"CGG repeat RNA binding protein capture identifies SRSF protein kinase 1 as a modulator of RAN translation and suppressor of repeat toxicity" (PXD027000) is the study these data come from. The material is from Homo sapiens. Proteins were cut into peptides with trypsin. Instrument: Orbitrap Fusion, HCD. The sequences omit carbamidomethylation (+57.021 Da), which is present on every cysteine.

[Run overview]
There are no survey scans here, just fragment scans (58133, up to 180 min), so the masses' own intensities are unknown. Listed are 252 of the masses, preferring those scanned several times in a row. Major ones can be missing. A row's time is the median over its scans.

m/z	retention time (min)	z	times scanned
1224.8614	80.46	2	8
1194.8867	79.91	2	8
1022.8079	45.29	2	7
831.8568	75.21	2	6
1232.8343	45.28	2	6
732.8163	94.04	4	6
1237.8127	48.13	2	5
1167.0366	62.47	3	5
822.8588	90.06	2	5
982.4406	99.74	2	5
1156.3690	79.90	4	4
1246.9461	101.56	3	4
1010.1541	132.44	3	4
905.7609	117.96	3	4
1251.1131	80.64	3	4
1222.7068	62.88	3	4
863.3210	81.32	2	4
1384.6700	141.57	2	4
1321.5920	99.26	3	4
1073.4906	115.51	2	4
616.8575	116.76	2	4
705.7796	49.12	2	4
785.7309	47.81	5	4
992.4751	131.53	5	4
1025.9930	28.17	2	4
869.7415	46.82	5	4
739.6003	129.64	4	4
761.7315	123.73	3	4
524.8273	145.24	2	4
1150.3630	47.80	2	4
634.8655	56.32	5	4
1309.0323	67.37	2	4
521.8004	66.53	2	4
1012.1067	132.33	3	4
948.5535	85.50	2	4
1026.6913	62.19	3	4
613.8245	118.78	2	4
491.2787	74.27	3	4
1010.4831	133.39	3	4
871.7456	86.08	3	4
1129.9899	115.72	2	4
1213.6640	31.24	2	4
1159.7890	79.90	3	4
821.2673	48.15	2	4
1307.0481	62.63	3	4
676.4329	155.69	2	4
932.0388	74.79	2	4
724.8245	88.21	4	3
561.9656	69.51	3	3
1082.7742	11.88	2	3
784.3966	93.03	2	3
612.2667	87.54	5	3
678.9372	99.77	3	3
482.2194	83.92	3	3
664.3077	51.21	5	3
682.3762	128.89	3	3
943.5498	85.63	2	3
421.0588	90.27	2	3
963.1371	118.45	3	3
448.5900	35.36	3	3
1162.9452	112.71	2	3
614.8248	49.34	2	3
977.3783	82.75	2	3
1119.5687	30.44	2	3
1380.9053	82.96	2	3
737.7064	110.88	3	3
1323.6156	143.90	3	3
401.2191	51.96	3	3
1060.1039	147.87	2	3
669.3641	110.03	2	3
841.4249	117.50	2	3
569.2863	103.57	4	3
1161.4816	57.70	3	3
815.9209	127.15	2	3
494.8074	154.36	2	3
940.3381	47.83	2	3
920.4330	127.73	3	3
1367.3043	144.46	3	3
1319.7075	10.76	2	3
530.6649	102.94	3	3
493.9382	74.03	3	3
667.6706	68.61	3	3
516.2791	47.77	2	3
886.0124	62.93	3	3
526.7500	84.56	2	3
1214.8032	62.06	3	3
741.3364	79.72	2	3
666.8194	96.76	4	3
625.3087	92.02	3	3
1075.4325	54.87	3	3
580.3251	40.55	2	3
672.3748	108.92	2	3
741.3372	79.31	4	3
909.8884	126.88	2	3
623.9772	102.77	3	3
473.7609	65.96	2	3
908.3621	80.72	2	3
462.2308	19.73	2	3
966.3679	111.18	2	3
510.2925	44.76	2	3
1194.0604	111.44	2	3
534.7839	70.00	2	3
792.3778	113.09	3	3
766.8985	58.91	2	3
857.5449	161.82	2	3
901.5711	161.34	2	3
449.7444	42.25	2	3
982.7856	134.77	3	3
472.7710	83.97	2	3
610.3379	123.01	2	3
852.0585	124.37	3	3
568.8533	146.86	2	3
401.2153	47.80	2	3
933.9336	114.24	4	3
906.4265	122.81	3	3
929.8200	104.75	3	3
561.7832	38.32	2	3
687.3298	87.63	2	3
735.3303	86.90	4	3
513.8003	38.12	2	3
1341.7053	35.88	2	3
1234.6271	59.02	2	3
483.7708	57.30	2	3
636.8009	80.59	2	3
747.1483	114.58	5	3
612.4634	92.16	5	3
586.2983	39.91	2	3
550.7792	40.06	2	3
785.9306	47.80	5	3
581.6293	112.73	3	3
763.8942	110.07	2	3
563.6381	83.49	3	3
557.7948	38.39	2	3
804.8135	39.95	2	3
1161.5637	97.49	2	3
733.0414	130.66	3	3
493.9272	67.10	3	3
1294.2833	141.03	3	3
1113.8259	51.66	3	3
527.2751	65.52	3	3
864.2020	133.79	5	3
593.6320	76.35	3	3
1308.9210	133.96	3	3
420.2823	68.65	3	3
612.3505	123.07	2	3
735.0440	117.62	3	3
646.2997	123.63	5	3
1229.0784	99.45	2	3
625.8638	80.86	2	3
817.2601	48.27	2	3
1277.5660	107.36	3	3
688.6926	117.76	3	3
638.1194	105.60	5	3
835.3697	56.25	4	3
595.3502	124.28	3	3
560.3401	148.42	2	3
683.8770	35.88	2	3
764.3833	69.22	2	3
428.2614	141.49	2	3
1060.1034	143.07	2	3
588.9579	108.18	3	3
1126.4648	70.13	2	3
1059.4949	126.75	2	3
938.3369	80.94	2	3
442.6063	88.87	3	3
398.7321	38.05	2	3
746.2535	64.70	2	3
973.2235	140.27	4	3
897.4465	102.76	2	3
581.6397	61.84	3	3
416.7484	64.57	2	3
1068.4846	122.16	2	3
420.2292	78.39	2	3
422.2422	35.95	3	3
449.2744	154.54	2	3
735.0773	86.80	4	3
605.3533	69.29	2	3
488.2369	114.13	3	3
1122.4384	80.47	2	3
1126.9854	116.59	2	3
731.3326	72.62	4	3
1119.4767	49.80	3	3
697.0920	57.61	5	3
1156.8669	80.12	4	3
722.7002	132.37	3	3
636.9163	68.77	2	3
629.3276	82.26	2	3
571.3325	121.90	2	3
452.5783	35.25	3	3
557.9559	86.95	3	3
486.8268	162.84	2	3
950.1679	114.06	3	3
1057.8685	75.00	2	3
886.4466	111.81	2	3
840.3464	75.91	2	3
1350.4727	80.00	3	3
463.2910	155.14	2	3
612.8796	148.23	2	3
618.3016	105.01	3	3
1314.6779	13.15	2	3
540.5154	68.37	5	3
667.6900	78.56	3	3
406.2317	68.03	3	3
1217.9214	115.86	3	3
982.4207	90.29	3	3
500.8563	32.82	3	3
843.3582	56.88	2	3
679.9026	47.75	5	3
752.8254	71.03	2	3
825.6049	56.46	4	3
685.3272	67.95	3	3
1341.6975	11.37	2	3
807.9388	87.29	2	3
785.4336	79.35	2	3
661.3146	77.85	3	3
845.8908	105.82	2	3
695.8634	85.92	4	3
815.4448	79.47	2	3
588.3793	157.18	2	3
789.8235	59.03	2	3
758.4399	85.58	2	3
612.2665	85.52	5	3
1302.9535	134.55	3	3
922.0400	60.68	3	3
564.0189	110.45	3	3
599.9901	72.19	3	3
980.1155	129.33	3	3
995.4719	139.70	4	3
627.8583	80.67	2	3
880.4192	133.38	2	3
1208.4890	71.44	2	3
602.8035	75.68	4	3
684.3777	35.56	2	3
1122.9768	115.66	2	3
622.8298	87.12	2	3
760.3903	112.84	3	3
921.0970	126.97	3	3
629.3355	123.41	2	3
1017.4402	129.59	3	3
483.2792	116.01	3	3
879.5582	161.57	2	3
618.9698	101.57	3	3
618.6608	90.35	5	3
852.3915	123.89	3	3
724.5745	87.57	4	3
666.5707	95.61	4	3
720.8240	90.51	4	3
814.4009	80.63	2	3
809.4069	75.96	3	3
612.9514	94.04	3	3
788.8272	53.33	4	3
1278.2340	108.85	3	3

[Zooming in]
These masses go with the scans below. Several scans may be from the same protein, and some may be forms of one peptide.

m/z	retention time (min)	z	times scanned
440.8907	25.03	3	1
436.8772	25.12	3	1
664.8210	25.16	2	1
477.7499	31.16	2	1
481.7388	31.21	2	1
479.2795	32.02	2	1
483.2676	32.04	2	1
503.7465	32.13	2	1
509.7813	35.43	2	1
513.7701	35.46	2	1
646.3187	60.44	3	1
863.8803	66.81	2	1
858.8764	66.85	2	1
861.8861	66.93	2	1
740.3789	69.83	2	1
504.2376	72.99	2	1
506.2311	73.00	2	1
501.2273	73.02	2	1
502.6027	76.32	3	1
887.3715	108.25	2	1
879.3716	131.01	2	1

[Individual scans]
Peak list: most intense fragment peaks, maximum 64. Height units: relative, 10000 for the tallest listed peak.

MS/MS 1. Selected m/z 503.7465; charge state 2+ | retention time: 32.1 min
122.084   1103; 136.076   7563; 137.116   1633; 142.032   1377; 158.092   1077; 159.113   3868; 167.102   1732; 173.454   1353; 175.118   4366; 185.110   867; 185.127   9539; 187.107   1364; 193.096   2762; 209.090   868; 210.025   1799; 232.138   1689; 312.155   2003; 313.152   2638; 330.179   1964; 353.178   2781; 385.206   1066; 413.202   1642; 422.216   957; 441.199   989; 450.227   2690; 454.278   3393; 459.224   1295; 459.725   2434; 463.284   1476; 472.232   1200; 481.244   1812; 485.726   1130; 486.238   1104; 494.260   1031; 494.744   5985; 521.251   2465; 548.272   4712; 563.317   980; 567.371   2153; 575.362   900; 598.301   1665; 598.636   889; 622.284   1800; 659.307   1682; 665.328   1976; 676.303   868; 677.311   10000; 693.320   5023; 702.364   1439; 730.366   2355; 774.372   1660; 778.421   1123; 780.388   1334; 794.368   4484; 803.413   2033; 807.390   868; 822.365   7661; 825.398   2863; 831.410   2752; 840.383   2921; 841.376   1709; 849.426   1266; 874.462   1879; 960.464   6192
Rank 1: YR(+10)EYAER(+10)
Match confidence: 99%
Not ruled out: nothing close
Protein: Pre-mRNA 3'-end-processing factor FIP1 (FIP1L1, Q6UN15)
Annotated peaks:
mz,ion
136.076,immonium Y
185.127,y1+
313.152,b2-NH3+
330.179,b2+
385.206,y3+
413.202,y6-H2O++
422.216,y6++
459.224,b3+
494.744,p-H2O++
548.272,y4+
622.284,b4+
659.307,y5-H2O+
665.328,a5+
676.303,b5-NH3+
677.311,y5+
693.320,b5+
794.368,a6+
822.365,b6+
825.398,y6-H2O+

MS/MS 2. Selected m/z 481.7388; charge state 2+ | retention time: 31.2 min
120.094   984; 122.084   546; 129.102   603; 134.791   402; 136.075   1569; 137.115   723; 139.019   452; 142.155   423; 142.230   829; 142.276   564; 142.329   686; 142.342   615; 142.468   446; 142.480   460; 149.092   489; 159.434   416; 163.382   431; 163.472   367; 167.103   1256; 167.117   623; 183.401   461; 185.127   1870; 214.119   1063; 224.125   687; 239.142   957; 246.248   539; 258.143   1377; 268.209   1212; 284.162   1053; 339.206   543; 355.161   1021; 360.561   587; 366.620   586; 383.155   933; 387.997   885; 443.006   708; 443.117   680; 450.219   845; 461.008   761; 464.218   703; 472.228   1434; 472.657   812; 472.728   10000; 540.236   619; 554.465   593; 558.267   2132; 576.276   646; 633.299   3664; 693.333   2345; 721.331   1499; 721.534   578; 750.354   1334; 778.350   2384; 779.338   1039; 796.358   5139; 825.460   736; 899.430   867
Rank 1: R(+10)YGGGGYGR(+10)
Match confidence: 99%
Not ruled out: nothing close
Protein: Serine/arginine-rich splicing factor 2 (SRSF2, Q01130)
Annotated peaks:
mz,ion
136.075,immonium Y
167.117,y1-H2O+
185.127,y1+
472.728,p-H2O++
558.267,b6+
576.276,y6+
633.299,y7+
693.333,a7+
721.331,b7+
750.354,a8+
778.350,b8+
779.338,y8-NH3+
796.358,y8+

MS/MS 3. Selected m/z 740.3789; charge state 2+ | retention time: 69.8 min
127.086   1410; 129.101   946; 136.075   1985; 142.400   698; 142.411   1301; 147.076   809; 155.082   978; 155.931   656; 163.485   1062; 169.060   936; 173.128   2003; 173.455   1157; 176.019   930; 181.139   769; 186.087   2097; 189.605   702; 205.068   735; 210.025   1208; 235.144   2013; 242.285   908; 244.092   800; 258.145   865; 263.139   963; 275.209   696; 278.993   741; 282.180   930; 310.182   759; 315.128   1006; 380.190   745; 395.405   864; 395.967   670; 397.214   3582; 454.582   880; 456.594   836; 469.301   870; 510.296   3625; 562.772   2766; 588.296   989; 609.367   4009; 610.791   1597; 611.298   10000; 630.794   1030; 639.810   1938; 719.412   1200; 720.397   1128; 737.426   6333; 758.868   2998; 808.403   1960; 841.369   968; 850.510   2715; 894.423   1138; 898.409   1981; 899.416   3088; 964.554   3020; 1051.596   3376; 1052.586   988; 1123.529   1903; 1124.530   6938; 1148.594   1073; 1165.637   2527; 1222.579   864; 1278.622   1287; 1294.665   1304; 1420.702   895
Rank 1: ANENSNIQVLSER(+6)
Match confidence: 99%
Not ruled out: nothing close
Protein: Pre-mRNA 3'-end-processing factor FIP1 (FIP1L1, Q6UN15)
Annotated peaks:
mz,ion
169.060,b2-NH3+
181.139,y1+
186.087,b2+
310.182,y2+
315.128,b3+
380.190,y3-NH3+
397.214,y3+
510.296,y4+
609.367,y5+
719.412,y6-H2O+
720.397,y6-NH3+
737.426,y6+
850.510,y7+
964.554,y8+
1148.594,y10-NH3+
1165.637,y10+
1294.665,y11+

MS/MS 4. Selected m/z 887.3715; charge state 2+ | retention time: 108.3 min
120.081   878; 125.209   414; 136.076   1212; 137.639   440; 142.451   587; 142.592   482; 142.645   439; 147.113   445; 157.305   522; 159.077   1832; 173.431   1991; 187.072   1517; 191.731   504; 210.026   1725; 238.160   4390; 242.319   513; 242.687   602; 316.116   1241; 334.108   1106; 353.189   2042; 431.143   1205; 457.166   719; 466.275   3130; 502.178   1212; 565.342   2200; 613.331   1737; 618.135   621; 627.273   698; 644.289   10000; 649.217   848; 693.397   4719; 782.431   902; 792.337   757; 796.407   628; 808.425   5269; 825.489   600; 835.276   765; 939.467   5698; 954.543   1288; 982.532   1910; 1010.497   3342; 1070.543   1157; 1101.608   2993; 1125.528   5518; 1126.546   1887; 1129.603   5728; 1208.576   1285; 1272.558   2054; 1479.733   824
Rank 1: DAEDAM(ox)DAMDGAVLDGR(+6)
Match confidence: 99%
Not ruled out: nothing close
Protein: Serine/arginine-rich splicing factor 2 (SRSF2, Q01130)
Annotated peaks:
mz,ion
159.077,a2+
187.072,b2+
238.160,y2+
316.116,b3+
334.108,int(DAM(ox))
353.189,y3+
431.143,b4+
466.275,y4+
502.178,b5+
565.342,y5+
649.217,b6+
693.397,y7+
808.425,y8+
835.276,b8+
939.467,y9+
1010.497,y10+
1125.528,y11+
1272.558,y12+

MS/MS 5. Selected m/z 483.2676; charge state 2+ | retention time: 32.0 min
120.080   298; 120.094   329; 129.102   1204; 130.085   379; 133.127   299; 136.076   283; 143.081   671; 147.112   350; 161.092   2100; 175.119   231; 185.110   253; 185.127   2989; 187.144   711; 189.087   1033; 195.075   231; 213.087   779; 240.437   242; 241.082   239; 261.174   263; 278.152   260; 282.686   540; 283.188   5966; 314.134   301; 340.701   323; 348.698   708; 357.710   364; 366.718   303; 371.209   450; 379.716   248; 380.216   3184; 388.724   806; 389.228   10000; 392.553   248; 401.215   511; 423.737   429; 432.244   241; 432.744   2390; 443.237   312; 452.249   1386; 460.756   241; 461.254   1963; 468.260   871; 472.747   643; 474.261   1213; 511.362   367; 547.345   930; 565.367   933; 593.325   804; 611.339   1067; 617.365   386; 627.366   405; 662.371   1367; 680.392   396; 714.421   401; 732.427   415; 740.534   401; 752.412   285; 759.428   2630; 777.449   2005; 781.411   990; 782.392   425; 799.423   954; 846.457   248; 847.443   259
Rank 1: TSPDTLR(+10)R(+10)
Match confidence: 95%
Not ruled out: nothing close
Protein: Serine/arginine-rich splicing factor 2 (SRSF2, Q01130)
Annotated peaks:
mz,ion
161.092,a2+
185.127,y1+
189.087,b2+
213.087,int(PD)
283.188,y4++
314.134,int(PDT)
340.701,y5++
389.228,y6++
423.737,y7-H2O++
432.744,y7++
474.261,p-H2O++
565.367,y4+
593.325,int(PDTLR(+10))
680.392,y5+
777.449,y6+
781.411,b7+

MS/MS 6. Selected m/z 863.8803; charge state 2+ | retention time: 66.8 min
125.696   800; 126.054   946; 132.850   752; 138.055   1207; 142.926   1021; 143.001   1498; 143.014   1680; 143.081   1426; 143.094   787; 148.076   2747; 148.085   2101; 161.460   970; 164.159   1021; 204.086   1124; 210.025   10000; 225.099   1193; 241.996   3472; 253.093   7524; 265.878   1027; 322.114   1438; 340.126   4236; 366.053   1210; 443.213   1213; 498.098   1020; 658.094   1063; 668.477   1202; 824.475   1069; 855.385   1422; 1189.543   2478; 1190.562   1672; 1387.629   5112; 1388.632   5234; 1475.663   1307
Rank 1: DHSPTPSVFNSDEER(+10)
Match confidence: 80%
Not ruled out: nothing close
Protein: Pre-mRNA 3'-end-processing factor FIP1 (FIP1L1, Q6UN15), if the peptide is right
Annotated peaks:
mz,ion
225.099,a2+
253.093,b2+
322.114,b3-H2O+
340.126,b3+
443.213,y3+
1189.543,y10+
1387.629,y12+
1388.632,y12+ 13C

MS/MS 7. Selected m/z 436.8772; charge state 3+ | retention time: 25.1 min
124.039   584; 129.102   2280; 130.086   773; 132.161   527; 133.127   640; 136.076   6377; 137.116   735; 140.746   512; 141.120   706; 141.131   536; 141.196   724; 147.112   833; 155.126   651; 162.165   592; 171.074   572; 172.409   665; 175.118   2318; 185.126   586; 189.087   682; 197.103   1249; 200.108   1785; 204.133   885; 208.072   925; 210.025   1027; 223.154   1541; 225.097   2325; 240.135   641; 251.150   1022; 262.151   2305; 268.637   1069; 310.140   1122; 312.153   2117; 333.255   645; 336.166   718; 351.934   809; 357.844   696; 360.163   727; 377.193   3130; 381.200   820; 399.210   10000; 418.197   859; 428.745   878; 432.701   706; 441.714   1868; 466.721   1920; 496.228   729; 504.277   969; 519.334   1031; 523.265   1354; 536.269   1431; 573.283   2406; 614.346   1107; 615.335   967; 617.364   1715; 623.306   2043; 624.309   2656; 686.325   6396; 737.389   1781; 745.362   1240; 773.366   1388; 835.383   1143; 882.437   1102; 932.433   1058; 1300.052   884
Rank 1: YGRPPDSHHSR
Match confidence: 99%
Not ruled out: nothing close
Protein: Serine/arginine-rich splicing factor 2 (SRSF2, Q01130)
Annotated peaks:
mz,ion
136.076,immonium Y
175.118,y1+
197.103,int(SH-CO)
200.108,y3++
225.097,int(SH)
262.151,y2+
268.637,y4++
310.140,int(PPD)
312.153,y5++
360.163,b3-NH3+
377.193,b3+
381.200,y3-H2O+
399.210,y3+
418.197,y7++
466.721,y8++
536.269,y4+
573.283,y10++
623.306,y5+
686.325,b6+
745.362,a7+
773.366,b7+
835.383,y7+
932.433,y8+

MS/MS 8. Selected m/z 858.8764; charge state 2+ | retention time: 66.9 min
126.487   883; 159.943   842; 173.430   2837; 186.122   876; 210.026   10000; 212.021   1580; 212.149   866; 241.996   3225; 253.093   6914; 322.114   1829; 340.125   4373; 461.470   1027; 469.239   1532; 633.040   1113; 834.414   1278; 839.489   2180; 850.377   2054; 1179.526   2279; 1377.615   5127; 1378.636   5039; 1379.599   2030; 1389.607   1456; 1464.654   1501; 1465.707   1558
Rank 1: DHSPTPSVFNSDEER
Match confidence: 60%
Not ruled out: nothing close
Protein: Pre-mRNA 3'-end-processing factor FIP1 (FIP1L1, Q6UN15), if the peptide is right
Annotated peaks:
mz,ion
253.093,b2+
322.114,b3-H2O+
340.125,b3+
1179.526,y10+
1377.615,y12+
1464.654,y13+

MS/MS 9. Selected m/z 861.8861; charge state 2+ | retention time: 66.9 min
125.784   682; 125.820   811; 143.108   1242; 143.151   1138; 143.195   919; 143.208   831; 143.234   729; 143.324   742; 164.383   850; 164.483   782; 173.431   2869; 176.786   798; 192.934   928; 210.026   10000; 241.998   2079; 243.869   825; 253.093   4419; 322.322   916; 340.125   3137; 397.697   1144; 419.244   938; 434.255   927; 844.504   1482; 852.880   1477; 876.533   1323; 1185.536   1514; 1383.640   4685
Rank 1: DHSPTPSVFNSDEER(+6)
Match confidence: 60%
Not ruled out: nothing close
Protein: Pre-mRNA 3'-end-processing factor FIP1 (FIP1L1, Q6UN15), if the peptide is right
Annotated peaks:
mz,ion
253.093,b2+
340.125,b3+
852.880,p-H2O++
1185.536,y10+
1383.640,y12+

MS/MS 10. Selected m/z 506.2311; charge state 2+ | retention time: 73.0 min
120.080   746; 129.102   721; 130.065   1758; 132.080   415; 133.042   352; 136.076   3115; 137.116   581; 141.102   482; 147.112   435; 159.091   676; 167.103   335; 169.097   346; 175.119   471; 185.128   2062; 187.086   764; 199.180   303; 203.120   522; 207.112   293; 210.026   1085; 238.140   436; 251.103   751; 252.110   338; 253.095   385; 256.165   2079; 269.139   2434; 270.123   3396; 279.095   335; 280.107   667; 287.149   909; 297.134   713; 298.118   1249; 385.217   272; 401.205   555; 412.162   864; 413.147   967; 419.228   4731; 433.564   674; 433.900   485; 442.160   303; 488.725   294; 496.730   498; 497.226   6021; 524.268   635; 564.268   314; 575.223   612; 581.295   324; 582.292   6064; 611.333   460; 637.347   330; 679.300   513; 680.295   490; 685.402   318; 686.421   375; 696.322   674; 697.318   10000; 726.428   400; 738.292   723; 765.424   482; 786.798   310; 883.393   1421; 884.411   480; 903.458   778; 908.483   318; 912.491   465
Rank 1: QWDYYAR(+10)
Match confidence: 99%
Not ruled out: nothing close
Protein: Pre-mRNA 3'-end-processing factor FIP1 (FIP1L1, Q6UN15)
Annotated peaks:
mz,ion
136.076,immonium Y
159.091,immonium W
185.128,y1+
251.103,int(DY-CO)
256.165,y2+
279.095,int(DY)
287.149,a2+
297.134,b2-H2O+
298.118,b2-NH3+
412.162,b3-H2O+
413.147,b3-NH3+
419.228,y3+
442.160,int(DYY)
497.226,p-H2O++
575.223,b4-H2O+
582.292,y4+
680.295,y5-NH3+
697.318,y5+
738.292,b5-H2O+
883.393,y6+

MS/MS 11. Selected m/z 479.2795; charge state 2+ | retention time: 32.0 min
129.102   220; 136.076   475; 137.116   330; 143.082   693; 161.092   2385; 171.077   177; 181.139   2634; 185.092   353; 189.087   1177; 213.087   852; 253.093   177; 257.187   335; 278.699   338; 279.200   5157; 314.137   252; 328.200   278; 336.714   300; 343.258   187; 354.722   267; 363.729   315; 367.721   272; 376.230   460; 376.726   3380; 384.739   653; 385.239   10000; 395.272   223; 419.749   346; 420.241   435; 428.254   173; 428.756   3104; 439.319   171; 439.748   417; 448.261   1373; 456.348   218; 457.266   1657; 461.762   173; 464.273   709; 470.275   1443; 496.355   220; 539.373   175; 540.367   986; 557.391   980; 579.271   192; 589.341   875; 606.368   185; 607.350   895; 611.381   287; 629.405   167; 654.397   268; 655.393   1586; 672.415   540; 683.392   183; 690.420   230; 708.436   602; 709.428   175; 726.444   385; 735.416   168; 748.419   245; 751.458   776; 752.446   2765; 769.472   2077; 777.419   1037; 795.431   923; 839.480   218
Against scan 5, this peptide measures about 7.98 Da lighter. Recurring here: that scan's b2+. Moved by the same mass, divided by the ion's charge: that scan's y4+ to 557.391, y4++ to 279.200, y5+ to 672.415, y5++ to 336.714, y6+ to 769.472.
Rank 1: TSPDTLR(+6)R(+6)
Match confidence: 99%
Not ruled out: nothing close
Protein: Serine/arginine-rich splicing factor 2 (SRSF2, Q01130)
Annotated peaks:
mz,ion
161.092,a2+
171.077,b2-H2O+
181.139,y1+
185.092,int(SP)
189.087,b2+
213.087,int(PD)
279.200,y4++
314.137,int(PDT)
328.200,y5-NH3++
336.714,y5++
343.258,y2+
376.230,y6-H2O++
376.726,y6-NH3++
385.239,y6++
419.749,y7-H2O++
420.241,y7-NH3++
428.756,y7++
439.319,y3-NH3+
456.348,y3+
470.275,p-H2O++
540.367,y4-NH3+
557.391,y4+
589.341,int(PDTLR(+6))
655.393,y5-NH3+
672.415,y5+
751.458,y6-H2O+
752.446,y6-NH3+
769.472,y6+
777.419,b7+
839.480,y7-NH3+

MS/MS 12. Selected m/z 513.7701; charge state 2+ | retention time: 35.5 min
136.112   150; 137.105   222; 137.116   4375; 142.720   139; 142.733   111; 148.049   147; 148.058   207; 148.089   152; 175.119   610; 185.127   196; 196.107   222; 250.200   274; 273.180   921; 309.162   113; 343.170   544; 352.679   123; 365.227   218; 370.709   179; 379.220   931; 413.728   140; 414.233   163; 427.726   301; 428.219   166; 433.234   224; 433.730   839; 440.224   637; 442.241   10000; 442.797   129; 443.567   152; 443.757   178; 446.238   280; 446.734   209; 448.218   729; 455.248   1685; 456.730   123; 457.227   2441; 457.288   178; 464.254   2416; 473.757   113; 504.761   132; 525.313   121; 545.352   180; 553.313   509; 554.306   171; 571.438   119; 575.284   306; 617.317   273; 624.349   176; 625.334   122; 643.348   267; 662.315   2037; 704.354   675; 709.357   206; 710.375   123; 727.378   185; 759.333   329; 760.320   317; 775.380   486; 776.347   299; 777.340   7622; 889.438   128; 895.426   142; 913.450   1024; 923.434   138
Rank 1: IK(+8)DSENFR(+10)
Match confidence: 99%
Not ruled out: nothing close
Protein: Pre-mRNA-splicing factor CWC22 homolog (CWC22, Q9HCG8)
Annotated peaks:
mz,ion
185.127,y1+
250.200,b2+
365.227,b3+
446.238,y3+
457.227,y7++
504.761,p-H2O++
575.284,y4+
662.315,y5+
759.333,y6-H2O+
760.320,y6-NH3+
777.340,y6+
913.450,y7+

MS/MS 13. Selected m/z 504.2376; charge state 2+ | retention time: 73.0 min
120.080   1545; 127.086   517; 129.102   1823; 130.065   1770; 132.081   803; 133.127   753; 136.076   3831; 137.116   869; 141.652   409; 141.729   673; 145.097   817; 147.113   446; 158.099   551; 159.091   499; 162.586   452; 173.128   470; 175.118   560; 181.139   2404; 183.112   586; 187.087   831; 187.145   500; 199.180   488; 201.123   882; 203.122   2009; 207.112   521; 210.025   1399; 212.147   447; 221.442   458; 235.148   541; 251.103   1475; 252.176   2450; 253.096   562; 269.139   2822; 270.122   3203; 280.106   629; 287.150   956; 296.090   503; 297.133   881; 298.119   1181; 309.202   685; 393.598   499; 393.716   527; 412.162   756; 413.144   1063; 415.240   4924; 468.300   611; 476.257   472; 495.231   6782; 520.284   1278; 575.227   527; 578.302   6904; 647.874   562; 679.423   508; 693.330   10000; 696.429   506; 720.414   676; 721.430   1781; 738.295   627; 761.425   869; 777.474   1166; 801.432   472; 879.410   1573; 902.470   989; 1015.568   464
Compared with scan 10, this peptide measures about 3.99 Da lighter. Moved by the same mass: that scan's y1+ to 181.139, y2+ to 252.176, y3+ to 415.240, y4+ to 578.302, y5+ to 693.330.
Rank 1: QWDYYAR(+6)
Match confidence: 99%
Not ruled out: nothing close
Protein: Pre-mRNA 3'-end-processing factor FIP1 (FIP1L1, Q6UN15)
Annotated peaks:
mz,ion
136.076,immonium Y
159.091,immonium W
181.139,y1+
235.148,y2-NH3+
252.176,y2+
287.150,a2+
297.133,b2-H2O+
298.119,b2-NH3+
412.162,b3-H2O+
413.144,b3-NH3+
415.240,y3+
495.231,p-H2O++
575.227,b4-H2O+
578.302,y4+
693.330,y5+
738.295,b5-H2O+
879.410,y6+

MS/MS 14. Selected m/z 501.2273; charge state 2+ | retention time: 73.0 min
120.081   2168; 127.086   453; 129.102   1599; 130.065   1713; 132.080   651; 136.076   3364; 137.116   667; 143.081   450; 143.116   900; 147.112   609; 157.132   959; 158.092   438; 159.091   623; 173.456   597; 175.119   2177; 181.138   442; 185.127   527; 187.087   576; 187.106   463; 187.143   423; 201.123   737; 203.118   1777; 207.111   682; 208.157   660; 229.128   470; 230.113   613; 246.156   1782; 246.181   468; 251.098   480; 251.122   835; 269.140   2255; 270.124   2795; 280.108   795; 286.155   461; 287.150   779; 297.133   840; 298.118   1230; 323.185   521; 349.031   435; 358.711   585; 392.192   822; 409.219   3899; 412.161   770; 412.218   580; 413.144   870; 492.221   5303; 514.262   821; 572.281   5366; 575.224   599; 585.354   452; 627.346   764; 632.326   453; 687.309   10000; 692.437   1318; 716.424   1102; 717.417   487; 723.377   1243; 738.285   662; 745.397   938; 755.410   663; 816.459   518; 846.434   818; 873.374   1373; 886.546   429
Relative to scan 13, this peptide measures about 6.02 Da lighter. Moved by the same mass: scan 13's y1+ to 175.119, y2+ to 246.156, y3+ to 409.219, y4+ to 572.281, y5+ to 687.309.
Rank 1: QWDYYAR
Match confidence: 99%
Not ruled out: nothing close
Protein: Pre-mRNA 3'-end-processing factor FIP1 (FIP1L1, Q6UN15)
Annotated peaks:
mz,ion
136.076,immonium Y
158.092,y1-NH3+
159.091,immonium W
175.119,y1+
229.128,y2-NH3+
246.156,y2+
287.150,a2+
297.133,b2-H2O+
298.118,b2-NH3+
392.192,y3-NH3+
409.219,y3+
412.161,b3-H2O+
413.144,b3-NH3+
492.221,p-H2O++
572.281,y4+
575.224,b4-H2O+
687.309,y5+
738.285,b5-H2O+

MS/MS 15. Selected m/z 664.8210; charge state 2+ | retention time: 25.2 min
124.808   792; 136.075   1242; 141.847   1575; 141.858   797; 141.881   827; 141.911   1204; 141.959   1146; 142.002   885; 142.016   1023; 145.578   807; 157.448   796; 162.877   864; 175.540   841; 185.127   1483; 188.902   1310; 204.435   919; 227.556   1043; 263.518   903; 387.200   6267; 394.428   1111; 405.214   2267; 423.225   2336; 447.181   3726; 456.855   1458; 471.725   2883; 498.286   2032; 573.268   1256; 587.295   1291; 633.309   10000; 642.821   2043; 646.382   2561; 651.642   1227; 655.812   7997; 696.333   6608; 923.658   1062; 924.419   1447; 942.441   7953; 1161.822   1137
Rank 1: YGR(+10)PPDSHHSR(+10)
Match confidence: 35%
Not ruled out: nothing close
Protein: Serine/arginine-rich splicing factor 2 (SRSF2, Q01130), if the peptide is right
Annotated peaks:
mz,ion
136.075,immonium Y
185.127,y1+
387.200,b3+
471.725,y8++
633.309,y5+
655.812,p-H2O++
696.333,b6+
942.441,y8+

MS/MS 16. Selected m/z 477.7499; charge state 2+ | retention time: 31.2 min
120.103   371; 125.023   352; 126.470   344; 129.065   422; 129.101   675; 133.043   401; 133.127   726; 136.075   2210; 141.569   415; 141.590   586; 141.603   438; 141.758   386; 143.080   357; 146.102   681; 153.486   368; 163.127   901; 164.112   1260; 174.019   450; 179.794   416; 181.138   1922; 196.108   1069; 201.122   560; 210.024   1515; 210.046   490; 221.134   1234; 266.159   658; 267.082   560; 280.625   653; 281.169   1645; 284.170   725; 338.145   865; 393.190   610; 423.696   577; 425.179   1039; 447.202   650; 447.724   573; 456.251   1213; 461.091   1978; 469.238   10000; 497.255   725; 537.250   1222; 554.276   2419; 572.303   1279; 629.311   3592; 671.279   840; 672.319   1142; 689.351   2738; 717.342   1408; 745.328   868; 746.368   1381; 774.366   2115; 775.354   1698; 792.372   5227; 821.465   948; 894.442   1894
Rank 1: R(+6)YGGGGYGR(+6)
Match confidence: 99%
Not ruled out: nothing close
Protein: Serine/arginine-rich splicing factor 2 (SRSF2, Q01130)
Annotated peaks:
mz,ion
136.075,immonium Y
163.127,y1-H2O+
164.112,y1-NH3+
181.138,y1+
221.134,y2-NH3+
469.238,p-NH3++
497.255,b5+
537.250,b6-NH3+
554.276,b6+
629.311,y7+
717.342,b7+
746.368,a8+
774.366,b8+
775.354,y8-NH3+
792.372,y8+

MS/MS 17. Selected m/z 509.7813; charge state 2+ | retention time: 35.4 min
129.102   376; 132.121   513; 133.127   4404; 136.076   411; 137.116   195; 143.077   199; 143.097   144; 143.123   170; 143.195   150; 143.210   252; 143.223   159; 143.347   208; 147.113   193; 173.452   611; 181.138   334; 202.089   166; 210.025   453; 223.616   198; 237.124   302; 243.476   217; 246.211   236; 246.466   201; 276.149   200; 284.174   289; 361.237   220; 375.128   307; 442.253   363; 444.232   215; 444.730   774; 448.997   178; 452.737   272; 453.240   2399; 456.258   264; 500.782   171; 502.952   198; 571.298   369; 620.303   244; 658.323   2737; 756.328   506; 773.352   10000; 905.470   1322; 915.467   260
Rank 1: IK(+4)DSENFR(+6)
Match confidence: 99%
Not ruled out: nothing close
Protein: Pre-mRNA-splicing factor CWC22 homolog (CWC22, Q9HCG8)
Annotated peaks:
mz,ion
181.138,y1+
246.211,b2+
361.237,b3+
442.253,y3+
444.232,y7-H2O++
444.730,y7-NH3++
453.240,y7++
500.782,p-H2O++
571.298,y4+
658.323,y5+
756.328,y6-NH3+
773.352,y6+
905.470,y7+

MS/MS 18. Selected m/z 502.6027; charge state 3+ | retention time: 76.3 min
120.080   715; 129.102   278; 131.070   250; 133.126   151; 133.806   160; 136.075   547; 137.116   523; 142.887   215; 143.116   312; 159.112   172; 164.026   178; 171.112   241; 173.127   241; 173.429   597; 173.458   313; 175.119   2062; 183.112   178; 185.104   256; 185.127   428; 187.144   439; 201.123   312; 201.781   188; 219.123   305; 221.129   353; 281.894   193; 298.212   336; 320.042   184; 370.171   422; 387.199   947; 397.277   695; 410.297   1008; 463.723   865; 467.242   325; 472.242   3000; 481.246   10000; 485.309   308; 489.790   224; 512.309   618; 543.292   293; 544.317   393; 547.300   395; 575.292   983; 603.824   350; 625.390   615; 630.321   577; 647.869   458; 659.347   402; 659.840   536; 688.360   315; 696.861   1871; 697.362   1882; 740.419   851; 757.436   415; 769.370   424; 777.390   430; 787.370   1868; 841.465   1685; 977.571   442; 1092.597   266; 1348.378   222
Rank 1: LGENDK(+8)TDLDVIR(+10)
Match confidence: 99%
Not ruled out: nothing close
Protein: Protein FRA10AC1 (FRA10AC1, Q70Z53)
Annotated peaks:
mz,ion
143.116,a2+
171.112,b2+
185.127,y1+
298.212,y2+
397.277,y3+
512.309,y4+
603.824,y10++
625.390,y5+
659.347,y11-H2O++
659.840,y11-NH3++
696.861,y12++
697.362,y12++ 13C
740.419,y6+
841.465,y7+
977.571,y8+
1092.597,y9+

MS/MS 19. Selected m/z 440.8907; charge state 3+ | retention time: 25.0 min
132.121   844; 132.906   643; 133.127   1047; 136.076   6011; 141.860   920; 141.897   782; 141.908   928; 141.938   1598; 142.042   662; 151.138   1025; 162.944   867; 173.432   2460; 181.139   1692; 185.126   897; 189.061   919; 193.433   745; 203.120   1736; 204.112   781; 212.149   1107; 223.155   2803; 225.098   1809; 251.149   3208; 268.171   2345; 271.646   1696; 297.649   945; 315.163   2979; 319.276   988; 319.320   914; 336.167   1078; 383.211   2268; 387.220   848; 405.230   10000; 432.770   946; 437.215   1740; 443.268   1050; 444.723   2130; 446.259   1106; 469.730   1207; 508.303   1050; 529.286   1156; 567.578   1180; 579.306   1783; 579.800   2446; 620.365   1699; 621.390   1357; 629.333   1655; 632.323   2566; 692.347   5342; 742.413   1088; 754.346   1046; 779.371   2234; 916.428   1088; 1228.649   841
Rank 1: YGR(+6)PPDSHHSR(+6)
Match confidence: 99%
Not ruled out: nothing close
Protein: Serine/arginine-rich splicing factor 2 (SRSF2, Q01130)
Annotated peaks:
mz,ion
136.076,immonium Y
181.139,y1+
203.120,y3++
225.098,int(SH)
251.149,y2-NH3+
268.171,y2+
271.646,y4++
315.163,y5++
383.211,b3+
387.220,y3-H2O+
405.230,y3+
469.730,y8++
579.306,y10++
629.333,y5+
692.347,b6+
779.371,b7+
916.428,b8+

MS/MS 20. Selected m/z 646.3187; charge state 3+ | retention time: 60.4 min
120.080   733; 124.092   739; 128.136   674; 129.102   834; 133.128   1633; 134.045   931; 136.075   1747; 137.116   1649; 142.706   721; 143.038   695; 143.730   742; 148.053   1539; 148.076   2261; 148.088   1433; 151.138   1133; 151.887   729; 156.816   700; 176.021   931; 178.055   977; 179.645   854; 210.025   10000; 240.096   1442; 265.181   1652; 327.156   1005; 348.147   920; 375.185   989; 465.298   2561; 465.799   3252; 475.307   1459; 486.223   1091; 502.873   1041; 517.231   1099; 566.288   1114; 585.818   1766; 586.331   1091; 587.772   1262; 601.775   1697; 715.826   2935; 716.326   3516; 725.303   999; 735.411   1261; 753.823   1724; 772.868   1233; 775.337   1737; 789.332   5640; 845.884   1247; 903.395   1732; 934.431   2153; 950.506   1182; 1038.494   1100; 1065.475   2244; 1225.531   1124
Rank 1: VANDR(+6)DQEMHIDLENK(+4)
Match confidence: 85%
Not ruled out: nothing close
Protein: Pre-mRNA-splicing factor CWC22 homolog (CWC22, Q9HCG8)
Annotated peaks:
mz,ion
133.128,y1-H2O+
151.138,y1+
265.181,y2+
601.775,b10++
715.826,b12++
716.326,b12++ 13C
934.431,b8+
1065.475,b9+

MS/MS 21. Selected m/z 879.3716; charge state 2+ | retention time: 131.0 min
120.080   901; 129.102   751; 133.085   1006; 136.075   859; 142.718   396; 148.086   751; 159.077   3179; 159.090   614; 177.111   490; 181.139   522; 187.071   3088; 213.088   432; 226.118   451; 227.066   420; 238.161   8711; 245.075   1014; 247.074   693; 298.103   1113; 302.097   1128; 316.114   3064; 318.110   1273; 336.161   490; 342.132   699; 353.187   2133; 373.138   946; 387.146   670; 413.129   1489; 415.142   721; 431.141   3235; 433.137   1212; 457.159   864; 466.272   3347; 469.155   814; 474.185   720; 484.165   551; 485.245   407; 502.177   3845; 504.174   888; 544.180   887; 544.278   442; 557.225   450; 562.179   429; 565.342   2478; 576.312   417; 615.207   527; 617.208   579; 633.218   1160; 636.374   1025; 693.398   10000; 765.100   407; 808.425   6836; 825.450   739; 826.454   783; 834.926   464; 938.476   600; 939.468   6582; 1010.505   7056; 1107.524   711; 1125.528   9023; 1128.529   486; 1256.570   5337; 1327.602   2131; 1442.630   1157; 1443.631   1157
Against scan 4, this peptide measures about 16.00 Da lighter. The peaks in common include scan 4's y3+, y4+, y5+, y7+, y8+, y9+, y10+ and y11+. Shifted by that mass: that scan's b6+ to 633.218, y12+ to 1256.570.
Rank 1: DAEDAMDAMDGAVLDGR(+6)
Match confidence: 99%
Not ruled out: nothing close
Protein: Serine/arginine-rich splicing factor 2 (SRSF2, Q01130)
Annotated peaks:
mz,ion
159.077,a2+
181.139,y1+
187.071,b2+
227.066,int(ED-H2O)
238.161,y2+
245.075,int(ED)
247.074,int(MD)
298.103,b3-H2O+
316.114,b3+
318.110,int(DAM)
336.161,y3-NH3+
353.187,y3+
413.129,b4-H2O+
431.141,b4+
433.137,int(DAMD)
466.272,y4+
474.185,a5+
484.165,b5-H2O+
502.177,b5+
565.342,y5+
615.207,b6-H2O+
633.218,b6+
636.374,y6+
693.398,y7+
808.425,y8+
939.468,y9+
1010.505,y10+
1107.524,y11-H2O+
1125.528,y11+
1256.570,y12+
1327.602,y13+
1442.630,y14+
1443.631,y14+ 13C

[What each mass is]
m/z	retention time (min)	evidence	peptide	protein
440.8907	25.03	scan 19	YGR(+6)PPDSHHSR(+6)	SRSF2
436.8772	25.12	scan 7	YGRPPDSHHSR	SRSF2
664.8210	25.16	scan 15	YGR(+10)PPDSHHSR(+10) (only a guess)	SRSF2, if the peptide is right
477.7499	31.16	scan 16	R(+6)YGGGGYGR(+6)	SRSF2
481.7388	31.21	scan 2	R(+10)YGGGGYGR(+10)	SRSF2
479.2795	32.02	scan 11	TSPDTLR(+6)R(+6)	SRSF2
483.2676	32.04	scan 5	TSPDTLR(+10)R(+10)	SRSF2
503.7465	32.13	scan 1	YR(+10)EYAER(+10)	FIP1L1
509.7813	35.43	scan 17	IK(+4)DSENFR(+6)	CWC22
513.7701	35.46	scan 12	IK(+8)DSENFR(+10)	CWC22
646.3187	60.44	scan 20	VANDR(+6)DQEMHIDLENK(+4)	CWC22
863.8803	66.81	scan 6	DHSPTPSVFNSDEER(+10) (uncertain)	FIP1L1, if the peptide is right
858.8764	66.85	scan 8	DHSPTPSVFNSDEER (uncertain)	FIP1L1, if the peptide is right
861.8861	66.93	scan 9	DHSPTPSVFNSDEER(+6) (uncertain)	FIP1L1, if the peptide is right
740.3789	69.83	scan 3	ANENSNIQVLSER(+6)	FIP1L1
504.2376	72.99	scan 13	QWDYYAR(+6)	FIP1L1
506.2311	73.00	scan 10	QWDYYAR(+10)	FIP1L1
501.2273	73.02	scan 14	QWDYYAR	FIP1L1
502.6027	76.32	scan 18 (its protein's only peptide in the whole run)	LGENDK(+8)TDLDVIR(+10)	FRA10AC1 (rests on one peptide)
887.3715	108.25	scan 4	DAEDAM(ox)DAMDGAVLDGR(+6)	SRSF2
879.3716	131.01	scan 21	DAEDAMDAMDGAVLDGR(+6)	SRSF2

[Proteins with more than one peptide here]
- Scans 1, 3, 10, 13 and 14: 3 peptides of Pre-mRNA 3'-end-processing factor FIP1 (FIP1L1, Q6UN15). These scans cover residues 332-344, 450-456 and 507-513 of its 594 residues. Scans 6, 8 and 9 may belong here too.
- Scans 2, 4, 5, 7, 11, 16, 19 and 21: 4 peptides of Serine/arginine-rich splicing factor 2 (SRSF2, Q01130). These scans cover residues 25-32, 67-83, 92-102 and 109-117 of its 221 residues. Scan 15 may belong here too.
- Scans 12, 17 and 20: 2 peptides of Pre-mRNA-splicing factor CWC22 homolog (CWC22, Q9HCG8). These scans cover residues 800-815 and 840-847 of its 908 residues.